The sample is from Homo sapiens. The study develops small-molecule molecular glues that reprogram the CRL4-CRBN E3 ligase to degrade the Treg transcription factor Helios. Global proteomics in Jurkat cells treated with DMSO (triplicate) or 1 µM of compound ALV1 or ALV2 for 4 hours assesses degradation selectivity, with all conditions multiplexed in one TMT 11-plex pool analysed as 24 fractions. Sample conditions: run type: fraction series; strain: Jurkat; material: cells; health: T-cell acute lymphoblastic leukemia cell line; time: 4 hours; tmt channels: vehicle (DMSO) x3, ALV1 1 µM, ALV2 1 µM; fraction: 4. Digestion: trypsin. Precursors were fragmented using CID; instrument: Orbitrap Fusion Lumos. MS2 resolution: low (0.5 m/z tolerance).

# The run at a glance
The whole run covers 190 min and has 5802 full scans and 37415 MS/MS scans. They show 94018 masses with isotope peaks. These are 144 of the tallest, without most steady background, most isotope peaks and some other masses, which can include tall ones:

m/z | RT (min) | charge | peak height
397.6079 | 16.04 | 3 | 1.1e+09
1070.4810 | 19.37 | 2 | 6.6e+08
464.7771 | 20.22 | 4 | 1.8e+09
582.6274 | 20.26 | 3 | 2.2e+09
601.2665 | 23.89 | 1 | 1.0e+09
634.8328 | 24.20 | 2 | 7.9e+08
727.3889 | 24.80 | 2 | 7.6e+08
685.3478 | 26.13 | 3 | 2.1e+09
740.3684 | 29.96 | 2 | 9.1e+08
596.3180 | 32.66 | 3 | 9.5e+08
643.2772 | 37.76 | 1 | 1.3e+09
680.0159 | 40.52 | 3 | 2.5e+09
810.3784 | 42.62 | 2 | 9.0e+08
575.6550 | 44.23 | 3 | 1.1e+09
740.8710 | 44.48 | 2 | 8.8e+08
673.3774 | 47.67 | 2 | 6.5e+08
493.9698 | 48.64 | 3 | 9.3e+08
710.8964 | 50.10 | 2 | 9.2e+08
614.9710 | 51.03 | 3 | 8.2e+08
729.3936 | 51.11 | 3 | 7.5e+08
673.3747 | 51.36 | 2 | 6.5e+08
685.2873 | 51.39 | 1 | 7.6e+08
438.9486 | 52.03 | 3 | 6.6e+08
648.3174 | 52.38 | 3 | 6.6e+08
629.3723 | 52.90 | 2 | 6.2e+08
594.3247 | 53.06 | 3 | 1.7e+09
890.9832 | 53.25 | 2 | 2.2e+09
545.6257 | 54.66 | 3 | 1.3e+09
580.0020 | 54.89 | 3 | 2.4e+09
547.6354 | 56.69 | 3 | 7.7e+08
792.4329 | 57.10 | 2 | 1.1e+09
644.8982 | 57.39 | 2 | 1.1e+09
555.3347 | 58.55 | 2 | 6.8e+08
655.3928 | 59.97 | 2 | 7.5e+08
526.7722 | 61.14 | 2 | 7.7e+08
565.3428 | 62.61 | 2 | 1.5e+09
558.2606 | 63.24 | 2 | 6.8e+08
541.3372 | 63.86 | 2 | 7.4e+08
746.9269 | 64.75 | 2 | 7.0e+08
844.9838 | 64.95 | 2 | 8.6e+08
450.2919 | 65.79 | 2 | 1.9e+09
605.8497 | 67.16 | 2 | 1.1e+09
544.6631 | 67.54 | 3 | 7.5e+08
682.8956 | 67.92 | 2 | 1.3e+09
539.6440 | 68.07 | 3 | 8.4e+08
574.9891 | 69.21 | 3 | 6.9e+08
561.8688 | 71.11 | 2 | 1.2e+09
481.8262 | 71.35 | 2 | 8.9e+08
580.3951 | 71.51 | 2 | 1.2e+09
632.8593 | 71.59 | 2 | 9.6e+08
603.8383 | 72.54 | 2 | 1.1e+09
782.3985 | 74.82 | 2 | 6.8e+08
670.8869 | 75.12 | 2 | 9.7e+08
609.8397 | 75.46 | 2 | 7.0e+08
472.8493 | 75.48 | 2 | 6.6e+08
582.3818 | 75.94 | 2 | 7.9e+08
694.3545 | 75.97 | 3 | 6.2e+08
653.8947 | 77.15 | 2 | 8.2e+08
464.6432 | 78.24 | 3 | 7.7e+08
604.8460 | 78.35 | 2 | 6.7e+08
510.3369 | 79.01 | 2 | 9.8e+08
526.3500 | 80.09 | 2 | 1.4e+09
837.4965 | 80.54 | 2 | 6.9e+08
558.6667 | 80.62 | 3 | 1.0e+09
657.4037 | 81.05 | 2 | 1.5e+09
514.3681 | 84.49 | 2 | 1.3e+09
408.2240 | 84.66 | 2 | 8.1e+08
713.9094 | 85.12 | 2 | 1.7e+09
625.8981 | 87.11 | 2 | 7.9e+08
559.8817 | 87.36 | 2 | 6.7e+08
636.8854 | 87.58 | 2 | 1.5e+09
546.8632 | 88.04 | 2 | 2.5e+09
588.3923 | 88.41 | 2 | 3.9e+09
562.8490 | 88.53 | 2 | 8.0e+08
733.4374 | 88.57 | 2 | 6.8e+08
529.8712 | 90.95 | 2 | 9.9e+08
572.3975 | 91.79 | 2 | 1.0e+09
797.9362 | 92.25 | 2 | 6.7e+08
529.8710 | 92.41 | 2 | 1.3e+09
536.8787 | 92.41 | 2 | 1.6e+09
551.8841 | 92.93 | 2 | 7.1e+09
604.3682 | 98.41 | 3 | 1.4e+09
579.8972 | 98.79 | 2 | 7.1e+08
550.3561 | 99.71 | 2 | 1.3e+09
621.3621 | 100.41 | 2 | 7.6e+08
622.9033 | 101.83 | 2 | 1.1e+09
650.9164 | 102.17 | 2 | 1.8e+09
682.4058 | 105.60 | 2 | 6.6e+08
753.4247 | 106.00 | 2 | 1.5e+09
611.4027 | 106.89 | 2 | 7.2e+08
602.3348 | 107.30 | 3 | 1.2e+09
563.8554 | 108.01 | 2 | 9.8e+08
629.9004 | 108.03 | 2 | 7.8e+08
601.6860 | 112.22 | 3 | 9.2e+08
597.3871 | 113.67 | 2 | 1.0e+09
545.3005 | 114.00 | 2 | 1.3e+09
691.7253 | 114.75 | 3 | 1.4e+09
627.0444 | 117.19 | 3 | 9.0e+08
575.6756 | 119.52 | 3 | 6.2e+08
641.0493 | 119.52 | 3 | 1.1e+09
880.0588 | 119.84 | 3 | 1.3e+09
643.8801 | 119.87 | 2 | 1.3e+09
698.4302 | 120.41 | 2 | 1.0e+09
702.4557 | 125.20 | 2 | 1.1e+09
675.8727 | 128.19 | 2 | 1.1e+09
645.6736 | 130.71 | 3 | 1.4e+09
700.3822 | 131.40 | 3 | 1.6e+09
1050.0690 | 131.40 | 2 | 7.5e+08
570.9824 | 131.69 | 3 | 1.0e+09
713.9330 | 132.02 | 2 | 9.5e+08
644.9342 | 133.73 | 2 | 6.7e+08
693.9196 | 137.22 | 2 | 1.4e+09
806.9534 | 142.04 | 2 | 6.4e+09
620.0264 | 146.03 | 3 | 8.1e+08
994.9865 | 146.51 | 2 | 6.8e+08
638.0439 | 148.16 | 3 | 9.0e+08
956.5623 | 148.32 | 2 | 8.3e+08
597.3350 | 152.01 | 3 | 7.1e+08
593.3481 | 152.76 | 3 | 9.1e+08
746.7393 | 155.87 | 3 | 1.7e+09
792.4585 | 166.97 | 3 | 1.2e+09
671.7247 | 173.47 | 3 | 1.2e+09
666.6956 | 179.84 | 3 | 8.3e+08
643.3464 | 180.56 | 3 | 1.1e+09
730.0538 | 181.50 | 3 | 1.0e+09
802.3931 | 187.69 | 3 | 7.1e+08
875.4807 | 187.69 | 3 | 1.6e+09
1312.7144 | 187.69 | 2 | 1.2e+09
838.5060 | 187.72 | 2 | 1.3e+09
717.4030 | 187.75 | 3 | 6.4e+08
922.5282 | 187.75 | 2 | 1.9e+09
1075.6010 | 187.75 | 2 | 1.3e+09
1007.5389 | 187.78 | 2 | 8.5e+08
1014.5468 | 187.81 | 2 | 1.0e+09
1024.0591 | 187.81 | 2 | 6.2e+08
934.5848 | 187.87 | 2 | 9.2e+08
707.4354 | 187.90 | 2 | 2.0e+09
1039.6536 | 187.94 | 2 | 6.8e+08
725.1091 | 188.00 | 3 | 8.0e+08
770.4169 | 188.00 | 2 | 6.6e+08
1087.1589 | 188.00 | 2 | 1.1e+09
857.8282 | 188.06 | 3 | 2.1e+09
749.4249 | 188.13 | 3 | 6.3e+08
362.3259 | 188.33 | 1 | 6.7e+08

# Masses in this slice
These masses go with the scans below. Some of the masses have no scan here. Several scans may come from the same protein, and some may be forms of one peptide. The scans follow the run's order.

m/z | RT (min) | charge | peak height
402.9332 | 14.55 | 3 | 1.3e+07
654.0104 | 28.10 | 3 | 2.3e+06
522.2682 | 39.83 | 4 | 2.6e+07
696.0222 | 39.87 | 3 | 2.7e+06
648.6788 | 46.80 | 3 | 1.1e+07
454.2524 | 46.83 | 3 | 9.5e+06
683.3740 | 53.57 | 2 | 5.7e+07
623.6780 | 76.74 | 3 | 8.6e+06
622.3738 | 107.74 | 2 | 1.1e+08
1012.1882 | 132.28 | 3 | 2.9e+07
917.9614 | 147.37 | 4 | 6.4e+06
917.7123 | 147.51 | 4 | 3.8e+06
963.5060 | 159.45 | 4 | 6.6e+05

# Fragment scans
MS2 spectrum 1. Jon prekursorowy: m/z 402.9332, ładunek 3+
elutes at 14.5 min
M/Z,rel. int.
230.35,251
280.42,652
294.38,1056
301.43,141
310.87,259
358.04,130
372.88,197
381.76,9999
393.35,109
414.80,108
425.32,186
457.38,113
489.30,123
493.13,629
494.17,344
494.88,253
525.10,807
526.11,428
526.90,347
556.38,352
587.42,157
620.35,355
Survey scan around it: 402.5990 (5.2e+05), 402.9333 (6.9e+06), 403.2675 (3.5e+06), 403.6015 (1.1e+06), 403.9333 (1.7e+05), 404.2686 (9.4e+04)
Putative peptide: no confident match

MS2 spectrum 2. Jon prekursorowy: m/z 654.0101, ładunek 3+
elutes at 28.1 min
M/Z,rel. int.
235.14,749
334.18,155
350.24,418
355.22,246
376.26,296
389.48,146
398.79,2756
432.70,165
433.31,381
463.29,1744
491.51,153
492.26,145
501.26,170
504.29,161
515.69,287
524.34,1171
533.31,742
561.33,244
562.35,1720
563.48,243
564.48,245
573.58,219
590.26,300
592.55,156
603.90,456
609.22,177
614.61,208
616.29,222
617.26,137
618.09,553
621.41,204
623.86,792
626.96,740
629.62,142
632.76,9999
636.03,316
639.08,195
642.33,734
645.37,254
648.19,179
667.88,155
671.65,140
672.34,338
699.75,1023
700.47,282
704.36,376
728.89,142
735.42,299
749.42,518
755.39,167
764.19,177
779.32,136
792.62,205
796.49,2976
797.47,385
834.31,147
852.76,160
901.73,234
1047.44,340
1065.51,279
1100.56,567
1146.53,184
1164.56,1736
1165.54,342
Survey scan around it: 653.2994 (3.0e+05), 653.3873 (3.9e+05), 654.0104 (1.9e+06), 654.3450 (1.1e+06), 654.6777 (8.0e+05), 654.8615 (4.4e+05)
Putative peptide: [TMT6plex]-M[Oxidation]NVNC[Carbamidomethyl]NSVPHVSK[TMT6plex] (0.99)
From: Outer kinetochore KNL1 complex subunit KNL1 (KNL1, Q8NG31)
Matched peaks: y1 at 376.26 | y2 at 463.29 | y3 at 562.35 | y4(2+) at 350.24 | y5 at 796.49 | y5(2+) at 398.79 | y11(2+) at 735.42 | y12(2+) at 792.62 | b3 at 590.26 | b4 at 704.36 | b7 at 1065.51 | b7(2+) at 533.31 | b8 at 1164.56 | b10(2+) at 699.75 | b11(2+) at 749.42 | b7-18 at 1047.44 | b7-18(2+) at 524.34 | y3 M+1 at 563.48 | y5 M+1 at 797.47 | b8 M+1 at 1165.54

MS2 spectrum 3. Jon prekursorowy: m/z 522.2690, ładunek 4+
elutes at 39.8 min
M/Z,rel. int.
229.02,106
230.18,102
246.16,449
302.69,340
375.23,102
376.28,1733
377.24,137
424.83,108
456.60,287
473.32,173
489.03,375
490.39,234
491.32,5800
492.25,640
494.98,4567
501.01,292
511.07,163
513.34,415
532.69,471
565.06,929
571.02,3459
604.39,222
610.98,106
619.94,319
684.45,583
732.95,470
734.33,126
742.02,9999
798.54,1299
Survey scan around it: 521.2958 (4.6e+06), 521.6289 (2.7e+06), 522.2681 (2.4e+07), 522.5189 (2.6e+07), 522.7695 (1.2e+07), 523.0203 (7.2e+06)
Putative peptide: [TMT6plex]-EIFDHHTEEDIDK[TMT6plex] (0.99)
From: Outer kinetochore KNL1 complex subunit KNL1 (KNL1, Q8NG31)
Matched peaks: y1 at 376.28 | y2 at 491.32 | y2(2+) at 246.16 | y3 at 604.39 | y3(2+) at 302.69 | b8(2+) at 619.94 | b9(2+) at 684.45 | b10(2+) at 742.02 | b10(3+) at 494.98 | b11(2+) at 798.54 | b10-18(2+) at 732.95 | b12-18(3+) at 565.06 | y1 M+1 at 377.24 | y2 M+1 at 492.25

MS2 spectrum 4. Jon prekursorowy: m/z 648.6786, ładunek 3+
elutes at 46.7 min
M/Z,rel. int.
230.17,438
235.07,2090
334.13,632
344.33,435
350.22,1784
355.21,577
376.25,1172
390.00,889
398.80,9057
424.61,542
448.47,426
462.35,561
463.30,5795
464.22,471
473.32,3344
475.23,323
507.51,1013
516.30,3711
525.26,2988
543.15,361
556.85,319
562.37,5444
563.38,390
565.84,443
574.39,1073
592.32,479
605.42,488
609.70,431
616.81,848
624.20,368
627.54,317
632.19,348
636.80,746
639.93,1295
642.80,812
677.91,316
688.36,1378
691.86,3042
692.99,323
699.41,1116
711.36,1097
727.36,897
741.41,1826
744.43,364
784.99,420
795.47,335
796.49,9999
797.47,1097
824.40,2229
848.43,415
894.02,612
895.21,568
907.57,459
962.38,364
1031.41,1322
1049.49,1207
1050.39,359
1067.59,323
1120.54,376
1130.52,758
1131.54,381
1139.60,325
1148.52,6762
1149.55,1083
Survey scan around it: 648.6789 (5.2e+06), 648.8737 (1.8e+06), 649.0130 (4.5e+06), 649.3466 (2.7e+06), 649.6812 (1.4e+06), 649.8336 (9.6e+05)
Against scan 2, this peptide measures about 15.99 Da lighter. The peaks in common include scan 2's y1, y2, y3, y4(2+), y5 and y5(2+). Shifted by that mass, divided by the ion's charge: that scan's b3 to 574.39, b4 to 688.36, b7 to 1049.49, b7(2+) to 525.26, b8 to 1148.52.
Putative peptide: [TMT6plex]-MNVNC[Carbamidomethyl]NSVPHVSK[TMT6plex] (0.99)
From: Outer kinetochore KNL1 complex subunit KNL1 (KNL1, Q8NG31)
Matched peaks: y1 at 376.25 | y2 at 463.30 | y3 at 562.37 | y4 at 699.41 | y4(2+) at 350.22 | y5 at 796.49 | y5(2+) at 398.80 | y6(2+) at 448.47 | b2 at 475.23 | b3 at 574.39 | b4 at 688.36 | b5 at 848.43 | b6 at 962.38 | b7 at 1049.49 | b7(2+) at 525.26 | b8 at 1148.52 | b10(2+) at 691.86 | b11(2+) at 741.41 | b12(2+) at 784.99 | b7-18 at 1031.41 | b7-18(2+) at 516.30 | b8-18 at 1130.52 | b8-18(2+) at 565.84 | parent-18(3+) at 642.80 | y2 M+1 at 464.22 | y3 M+1 at 563.38 | y5 M+1 at 797.47 | b7 M+1 at 1050.39 | b8 M+1 at 1149.55

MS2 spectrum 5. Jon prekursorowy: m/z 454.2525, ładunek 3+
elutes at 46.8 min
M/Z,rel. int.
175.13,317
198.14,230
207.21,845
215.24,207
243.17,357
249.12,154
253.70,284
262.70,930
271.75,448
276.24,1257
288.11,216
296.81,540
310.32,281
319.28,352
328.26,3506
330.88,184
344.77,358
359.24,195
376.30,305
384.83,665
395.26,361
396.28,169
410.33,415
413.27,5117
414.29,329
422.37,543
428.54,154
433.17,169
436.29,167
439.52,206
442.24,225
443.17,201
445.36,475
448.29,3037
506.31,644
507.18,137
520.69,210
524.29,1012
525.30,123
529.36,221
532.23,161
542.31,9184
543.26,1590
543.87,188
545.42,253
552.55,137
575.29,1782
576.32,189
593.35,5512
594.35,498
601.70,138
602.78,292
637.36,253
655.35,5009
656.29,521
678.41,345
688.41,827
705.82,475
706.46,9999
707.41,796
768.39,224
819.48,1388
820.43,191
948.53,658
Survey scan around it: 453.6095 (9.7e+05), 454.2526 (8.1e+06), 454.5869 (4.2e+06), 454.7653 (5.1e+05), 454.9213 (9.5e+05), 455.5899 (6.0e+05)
Putative peptide: [TMT6plex]-EFSIIEHTR (0.99)
From: Outer kinetochore KNL1 complex subunit KNL1 (KNL1, Q8NG31)
Matched peaks: y1 at 175.13 | y2 at 276.24 | y3 at 413.27 | y3(2+) at 207.21 | y4 at 542.31 | y4(2+) at 271.75 | y5 at 655.35 | y5(2+) at 328.26 | y6 at 768.39 | y6(2+) at 384.83 | b1 at 359.24 | b2 at 506.31 | b3 at 593.35 | b4 at 706.46 | b5 at 819.48 | b5(2+) at 410.33 | b6 at 948.53 | y3-18 at 395.26 | y4-18 at 524.29 | y4-18(2+) at 262.70 | y5-18 at 637.36 | b3-18 at 575.29 | b4-18 at 688.41 | b4-18(2+) at 344.77 | parent-18(3+) at 448.29 | y3 M+1 at 414.29 | b2 M+1 at 507.18 | y4-18 M+1 at 525.30 | b3-18 M+1 at 576.32 | b3 M+1 at 594.35 | y5 M+1 at 656.29 | b4 M+1 at 707.41 | b5 M+1 at 820.43

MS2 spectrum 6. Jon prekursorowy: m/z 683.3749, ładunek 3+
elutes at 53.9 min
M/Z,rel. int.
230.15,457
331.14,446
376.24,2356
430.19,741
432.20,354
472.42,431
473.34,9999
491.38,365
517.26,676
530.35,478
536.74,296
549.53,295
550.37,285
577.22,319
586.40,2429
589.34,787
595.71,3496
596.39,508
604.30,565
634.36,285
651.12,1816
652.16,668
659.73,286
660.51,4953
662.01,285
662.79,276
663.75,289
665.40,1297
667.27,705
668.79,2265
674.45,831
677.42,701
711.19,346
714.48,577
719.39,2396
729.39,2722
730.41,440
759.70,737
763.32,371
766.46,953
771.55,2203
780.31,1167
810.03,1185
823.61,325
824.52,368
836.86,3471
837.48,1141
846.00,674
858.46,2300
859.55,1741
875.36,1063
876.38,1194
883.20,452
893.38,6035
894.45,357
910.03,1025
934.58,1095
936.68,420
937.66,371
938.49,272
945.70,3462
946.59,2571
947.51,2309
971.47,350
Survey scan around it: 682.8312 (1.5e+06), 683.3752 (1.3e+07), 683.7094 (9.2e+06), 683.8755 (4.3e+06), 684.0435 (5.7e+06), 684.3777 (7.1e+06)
Putative peptide: [TMT6plex]-TVSPDEITTRPMDK[TMT6plex] (0.99)
From: Outer kinetochore KNL1 complex subunit KNL1 (KNL1, Q8NG31)
Matched peaks: y1 at 376.24 | y2 at 491.38 | y4 at 719.39 | y5 at 875.36 | y8(2+) at 595.71 | y9(2+) at 660.51 | y11(2+) at 766.46 | y12(2+) at 810.03 | b1 at 331.14 | b2 at 430.19 | b3 at 517.26 | b5 at 729.39 | b6 at 858.46 | b7 at 971.47 | b8(2+) at 536.74 | b10(2+) at 665.40 | b13(2+) at 836.86 | y3-18 at 604.30 | a4 at 586.40 | b5 M+1 at 730.41

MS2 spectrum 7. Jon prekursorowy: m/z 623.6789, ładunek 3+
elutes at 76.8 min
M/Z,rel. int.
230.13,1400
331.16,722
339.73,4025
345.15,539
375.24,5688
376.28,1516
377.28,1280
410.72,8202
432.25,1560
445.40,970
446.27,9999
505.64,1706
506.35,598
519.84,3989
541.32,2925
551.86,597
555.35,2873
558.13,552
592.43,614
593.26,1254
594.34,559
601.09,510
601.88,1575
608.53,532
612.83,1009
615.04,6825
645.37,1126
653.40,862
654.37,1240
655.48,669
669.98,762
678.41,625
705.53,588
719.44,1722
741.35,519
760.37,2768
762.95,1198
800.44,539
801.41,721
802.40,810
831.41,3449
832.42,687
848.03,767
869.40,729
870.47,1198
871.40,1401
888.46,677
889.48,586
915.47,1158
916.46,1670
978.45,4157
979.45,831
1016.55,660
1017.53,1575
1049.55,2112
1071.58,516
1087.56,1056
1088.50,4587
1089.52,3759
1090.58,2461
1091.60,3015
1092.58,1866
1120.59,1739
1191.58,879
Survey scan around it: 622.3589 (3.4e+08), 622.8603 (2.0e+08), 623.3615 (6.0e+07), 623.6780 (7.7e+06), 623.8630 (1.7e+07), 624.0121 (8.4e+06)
Putative peptide: [TMT6plex]-TPLHAAAFADNVSGLR (0.99)
From: Serine/threonine-protein phosphatase 6 regulatory ankyrin repeat subunit C (ANKRD52, Q8NB46)
Matched peaks: y3 at 345.15 | y4 at 432.25 | y6 at 645.37 | y7 at 760.37 | y8 at 831.41 | y9 at 978.45 | y10 at 1049.55 | y11 at 1120.59 | y12 at 1191.58 | b1 at 331.16 | b3 at 541.32 | b4 at 678.41 | b4(2+) at 339.73 | b5(2+) at 375.24 | b6(2+) at 410.72 | b7(2+) at 446.27 | b8(2+) at 519.84 | b9(2+) at 555.35 | b10(2+) at 612.83 | b11(2+) at 669.98 | b12(2+) at 719.44 | b13(2+) at 762.95 | b15(2+) at 848.03 | y11-18(2+) at 551.86 | b6-18 at 802.40 | b9-18 at 1091.60 | y8 M+1 at 832.42 | y9 M+1 at 979.45 | b9-18 M+1 at 1092.58

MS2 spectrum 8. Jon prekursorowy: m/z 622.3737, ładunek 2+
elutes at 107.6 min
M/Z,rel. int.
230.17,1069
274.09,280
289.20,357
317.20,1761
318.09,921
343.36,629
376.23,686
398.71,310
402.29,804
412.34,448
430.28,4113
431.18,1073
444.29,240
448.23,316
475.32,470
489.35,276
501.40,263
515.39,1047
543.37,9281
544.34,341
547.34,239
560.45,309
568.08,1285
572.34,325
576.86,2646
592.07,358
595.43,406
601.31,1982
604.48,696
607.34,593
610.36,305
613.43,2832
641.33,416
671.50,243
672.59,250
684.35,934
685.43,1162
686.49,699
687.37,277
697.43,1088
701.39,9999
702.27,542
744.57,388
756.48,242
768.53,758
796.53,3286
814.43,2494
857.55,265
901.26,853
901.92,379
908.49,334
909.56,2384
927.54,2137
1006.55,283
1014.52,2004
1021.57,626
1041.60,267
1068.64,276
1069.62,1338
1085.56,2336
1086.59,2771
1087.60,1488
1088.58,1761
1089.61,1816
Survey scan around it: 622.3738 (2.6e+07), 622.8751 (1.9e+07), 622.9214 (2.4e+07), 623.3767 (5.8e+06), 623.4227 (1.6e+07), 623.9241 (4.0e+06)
Putative peptide: [TMT6plex]-SLLPGVLC[Carbamidomethyl]R (0.99)
From: Isoform 3 of GA-binding protein subunit beta-1 (GABPB1, Q06547-3)
Matched peaks: y3 at 448.23 | y4 at 547.34 | y6 at 701.39 | y7 at 814.43 | y8 at 927.54 | b1 at 317.20 | b2 at 430.28 | b3 at 543.37 | b5 at 697.43 | b6 at 796.53 | b7 at 909.56 | b8 at 1069.62 | y6-17 at 684.35 | b2-18 at 412.34 | a1 at 289.20 | a2 at 402.29 | a3 at 515.39 | a6 at 768.53 | a8 at 1041.60 | parent-18(2+) at 613.43 | b3 M+1 at 544.34 | y6 M+1 at 702.27

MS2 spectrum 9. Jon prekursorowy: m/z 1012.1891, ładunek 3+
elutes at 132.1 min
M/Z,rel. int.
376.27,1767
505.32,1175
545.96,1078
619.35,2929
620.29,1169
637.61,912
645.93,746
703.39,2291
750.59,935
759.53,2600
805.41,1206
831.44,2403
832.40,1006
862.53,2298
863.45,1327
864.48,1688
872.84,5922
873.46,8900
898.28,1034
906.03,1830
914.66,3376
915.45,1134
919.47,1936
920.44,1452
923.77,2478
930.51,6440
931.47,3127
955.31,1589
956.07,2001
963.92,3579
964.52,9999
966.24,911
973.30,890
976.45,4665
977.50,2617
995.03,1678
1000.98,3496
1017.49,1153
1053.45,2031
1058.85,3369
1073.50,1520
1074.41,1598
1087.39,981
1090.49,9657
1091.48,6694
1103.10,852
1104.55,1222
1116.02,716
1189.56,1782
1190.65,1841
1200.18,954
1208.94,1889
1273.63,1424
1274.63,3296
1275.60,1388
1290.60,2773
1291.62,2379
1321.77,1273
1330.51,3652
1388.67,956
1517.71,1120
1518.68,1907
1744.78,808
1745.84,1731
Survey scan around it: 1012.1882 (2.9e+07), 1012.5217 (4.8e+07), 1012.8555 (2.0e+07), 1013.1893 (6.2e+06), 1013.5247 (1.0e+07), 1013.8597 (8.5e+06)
Putative peptide: [TMT6plex]-GDSTLQVSSGLNENLTVNGGGWNEK[TMT6plex] (0.99)
From: Protein LYRIC (MTDH, Q86UE4)
Matched peaks: y1 at 376.27 | y2 at 505.32 | y3 at 619.35 | y4 at 805.41 | y5 at 862.53 | y6 at 919.47 | y7 at 976.45 | y8 at 1090.49 | y8(2+) at 545.96 | y9 at 1189.56 | y10 at 1290.60 | y10(2+) at 645.93 | y16(2+) at 966.24 | y18(2+) at 1053.45 | b5 at 703.39 | b6 at 831.44 | b7 at 930.51 | b8 at 1017.49 | b9 at 1104.55 | b11 at 1274.63 | b12 at 1388.67 | b15 at 1744.78 | b15(2+) at 872.84 | b16(2+) at 923.77 | b17(2+) at 973.30 | b19(2+) at 1058.85 | b21(2+) at 1116.02 | b22(2+) at 1208.94 | b24(2+) at 1330.51 | y8-17 at 1073.50 | b16-18(2+) at 914.66 | b17-18(2+) at 963.92 | b13-18(2+) or y12-18(2+) at 750.59 | y12(2+) or b13(2+) at 759.53 | y22(2+) or y10-17 at 1273.63 | b13 or y12 at 1517.71 | y3 M+1 at 620.29 | b6 M+1 at 832.40 | y5 M+1 at 863.45 | y6 M+1 at 920.44 | b7 M+1 at 931.47 | y7 M+1 at 977.50 | y8 M+1 at 1091.48 | b11 M+1 at 1275.60 | y10 M+1 at 1291.62

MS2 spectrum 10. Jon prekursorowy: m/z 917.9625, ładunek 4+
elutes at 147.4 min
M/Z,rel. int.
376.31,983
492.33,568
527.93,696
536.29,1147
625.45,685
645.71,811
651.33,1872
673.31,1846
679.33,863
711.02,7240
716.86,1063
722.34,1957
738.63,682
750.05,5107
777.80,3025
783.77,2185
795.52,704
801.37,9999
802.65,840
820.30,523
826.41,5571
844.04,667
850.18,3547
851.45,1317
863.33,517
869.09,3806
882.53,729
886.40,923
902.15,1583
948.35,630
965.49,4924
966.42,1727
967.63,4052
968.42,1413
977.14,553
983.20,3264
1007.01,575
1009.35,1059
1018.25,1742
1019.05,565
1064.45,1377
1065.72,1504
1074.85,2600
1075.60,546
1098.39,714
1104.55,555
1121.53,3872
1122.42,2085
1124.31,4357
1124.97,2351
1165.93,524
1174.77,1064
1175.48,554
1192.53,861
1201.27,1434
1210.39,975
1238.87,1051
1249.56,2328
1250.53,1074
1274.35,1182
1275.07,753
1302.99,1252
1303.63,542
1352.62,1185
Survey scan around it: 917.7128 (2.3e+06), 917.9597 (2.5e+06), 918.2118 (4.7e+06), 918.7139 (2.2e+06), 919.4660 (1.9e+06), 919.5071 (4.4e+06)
Putative peptide: [TMT6plex]-TPLHYAAANGSYQC[Carbamidomethyl]AVTLVTAGAGVNEADC[Carbamidomethyl]K[TMT6plex] at M+1 (0.95)
From: Serine/threonine-protein phosphatase 6 regulatory ankyrin repeat subunit C (ANKRD52, Q8NB46)
Matched peaks: y1 at 376.31 | y2 at 536.29 | y3 at 651.33 | y4 at 722.34 | y5 at 851.45 | y6 at 965.49 | y7 at 1064.45 | y8 at 1121.53 | y9 at 1192.53 | y10 at 1249.56 | y10(2+) at 625.45 | b7(2+) at 492.33 | b8(2+) at 527.93 | b12(2+) at 738.63 | b13(2+) at 802.65 | b14(2+) at 882.53 | b16(2+) at 967.63 | b17(2+) at 1018.25 | b19(2+) at 1124.31 | b20(2+) at 1174.77 | b21(2+) at 1210.39 | b22(2+) at 1238.87 | b23(2+) at 1274.35 | b24(2+) at 1302.99 | b25(2+) at 1352.62 | y6-17 at 948.35 | y8-17 at 1104.55 | y9-17 at 1175.48 | y11-17 at 1303.63 | b18-18(2+) at 1065.72 | b21-18(2+) at 1201.27 | b18(2+) or y29-18(3+) at 1074.85 | y6 M+1 at 966.42 | y8 M+1 at 1122.42

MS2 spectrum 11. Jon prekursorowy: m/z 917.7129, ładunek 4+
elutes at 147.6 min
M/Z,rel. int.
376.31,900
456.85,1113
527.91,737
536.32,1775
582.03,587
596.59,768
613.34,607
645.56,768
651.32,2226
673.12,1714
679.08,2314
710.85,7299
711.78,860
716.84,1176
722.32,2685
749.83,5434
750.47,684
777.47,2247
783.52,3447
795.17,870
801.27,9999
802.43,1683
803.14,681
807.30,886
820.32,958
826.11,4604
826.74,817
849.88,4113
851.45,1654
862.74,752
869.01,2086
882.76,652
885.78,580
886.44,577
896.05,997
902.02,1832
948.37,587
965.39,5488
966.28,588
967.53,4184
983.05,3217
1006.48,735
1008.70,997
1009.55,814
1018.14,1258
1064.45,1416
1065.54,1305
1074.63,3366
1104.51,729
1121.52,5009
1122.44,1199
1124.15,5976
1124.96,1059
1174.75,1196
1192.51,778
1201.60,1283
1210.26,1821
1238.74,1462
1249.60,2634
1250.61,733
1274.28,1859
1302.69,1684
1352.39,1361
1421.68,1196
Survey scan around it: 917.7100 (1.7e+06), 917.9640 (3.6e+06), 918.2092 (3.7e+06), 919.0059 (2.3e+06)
Putative peptide: [TMT6plex]-TPLHYAAANGSYQC[Carbamidomethyl]AVTLVTAGAGVNEADC[Carbamidomethyl]K[TMT6plex] (0.99)
From: Serine/threonine-protein phosphatase 6 regulatory ankyrin repeat subunit C (ANKRD52, Q8NB46)
Matched peaks: y1 at 376.31 | y2 at 536.32 | y3 at 651.32 | y4 at 722.32 | y5 at 851.45 | y6 at 965.39 | y7 at 1064.45 | y8 at 1121.52 | y9 at 1192.51 | y10 at 1249.60 | y12 at 1421.68 | b6(2+) at 456.85 | b8(2+) at 527.91 | b10(2+) at 613.34 | b16(2+) at 967.53 | b17(2+) at 1018.14 | b18(2+) at 1074.63 | b19(2+) at 1124.15 | b20(2+) at 1174.75 | b21(2+) at 1210.26 | b22(2+) at 1238.74 | b23(2+) at 1274.28 | b25(2+) at 1352.39 | y6-17 at 948.37 | y8-17 at 1104.51 | b21-17(2+) or b21-18(2+) at 1201.60 | b24(2+) or y11-18 at 1302.69 | y6 M+1 at 966.28 | y8 M+1 at 1122.44

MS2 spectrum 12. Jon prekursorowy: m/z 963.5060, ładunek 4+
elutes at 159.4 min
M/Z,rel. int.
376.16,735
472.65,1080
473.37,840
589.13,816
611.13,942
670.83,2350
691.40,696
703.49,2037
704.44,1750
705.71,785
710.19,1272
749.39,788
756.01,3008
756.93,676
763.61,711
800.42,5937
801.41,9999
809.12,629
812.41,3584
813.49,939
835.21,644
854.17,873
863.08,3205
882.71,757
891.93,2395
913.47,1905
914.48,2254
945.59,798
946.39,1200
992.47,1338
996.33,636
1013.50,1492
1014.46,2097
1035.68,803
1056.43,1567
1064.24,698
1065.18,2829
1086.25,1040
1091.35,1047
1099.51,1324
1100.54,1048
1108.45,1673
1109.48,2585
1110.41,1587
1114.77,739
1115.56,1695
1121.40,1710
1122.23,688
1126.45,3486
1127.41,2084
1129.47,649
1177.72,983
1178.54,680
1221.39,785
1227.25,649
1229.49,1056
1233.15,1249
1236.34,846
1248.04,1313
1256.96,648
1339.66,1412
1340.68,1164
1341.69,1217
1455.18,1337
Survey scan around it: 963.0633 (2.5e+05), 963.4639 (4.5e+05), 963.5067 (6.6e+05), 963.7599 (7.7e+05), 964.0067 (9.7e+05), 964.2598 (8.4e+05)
Putative peptide: [TMT6plex]-K[TMT6plex]LEDNYC[Carbamidomethyl]EITGMNTLLSAPIHTQMQQK[TMT6plex] (0.99)
From: Outer kinetochore KNL1 complex subunit KNL1 (KNL1, Q8NG31)
Matched peaks: y1 at 376.16 | y4 at 763.61 | y6 at 992.47 | y7 at 1129.47 | y9 at 1339.66 | y10(2+) at 705.71 | y11(2+) at 749.39 | y14(2+) at 913.47 | y16(2+) at 1035.68 | y17(2+) at 1064.24 | y18(2+) at 1114.77 | b4(2+) at 472.65 | b7(2+) at 691.40 | b8(2+) at 756.01 | b13(2+) at 1014.46 | b15(2+) at 1121.40 | b16(2+) at 1177.72 | b18(2+) at 1256.96 | a3 at 801.41 | b9(2+) or b3-17 at 812.41 | y9 M+1 at 1340.68

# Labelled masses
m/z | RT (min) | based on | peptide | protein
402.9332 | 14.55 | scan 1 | unknown | -
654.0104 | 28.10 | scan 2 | [TMT6plex]-M[Oxidation]NVNC[Carbamidomethyl]NSVPHVSK[TMT6plex] | KNL1
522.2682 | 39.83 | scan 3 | [TMT6plex]-EIFDHHTEEDIDK[TMT6plex] | KNL1
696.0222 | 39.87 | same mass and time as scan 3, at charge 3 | [TMT6plex]-EIFDHHTEEDIDK[TMT6plex] | KNL1
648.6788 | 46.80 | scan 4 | [TMT6plex]-MNVNC[Carbamidomethyl]NSVPHVSK[TMT6plex] | KNL1
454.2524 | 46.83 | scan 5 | [TMT6plex]-EFSIIEHTR | KNL1
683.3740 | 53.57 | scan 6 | [TMT6plex]-TVSPDEITTRPMDK[TMT6plex] | KNL1
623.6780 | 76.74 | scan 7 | [TMT6plex]-TPLHAAAFADNVSGLR | ANKRD52
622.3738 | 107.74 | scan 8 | [TMT6plex]-SLLPGVLC[Carbamidomethyl]R | GABPB1
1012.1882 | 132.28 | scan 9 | [TMT6plex]-GDSTLQVSSGLNENLTVNGGGWNEK[TMT6plex] | MTDH
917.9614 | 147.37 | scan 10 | [TMT6plex]-TPLHYAAANGSYQC[Carbamidomethyl]AVTLVTAGAGVNEADC[Carbamidomethyl]K[TMT6plex] at M+1 | ANKRD52
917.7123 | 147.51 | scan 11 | [TMT6plex]-TPLHYAAANGSYQC[Carbamidomethyl]AVTLVTAGAGVNEADC[Carbamidomethyl]K[TMT6plex] | ANKRD52
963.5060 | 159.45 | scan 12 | [TMT6plex]-K[TMT6plex]LEDNYC[Carbamidomethyl]EITGMNTLLSAPIHTQMQQK[TMT6plex] | KNL1

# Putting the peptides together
- Scans 2, 3, 4, 5, 6 and 12: 5 peptides of Outer kinetochore KNL1 complex subunit KNL1 (KNL1, Q8NG31). These scans cover residues 124-159, 558-570, 954-967 and 1818-1830 of its 2342 residues.
- Scans 7, 10 and 11: 2 peptides of Serine/threonine-protein phosphatase 6 regulatory ankyrin repeat subunit C (ANKRD52, Q8NB46). These scans cover residues 458-488 and 860-875 of its 1076 residues.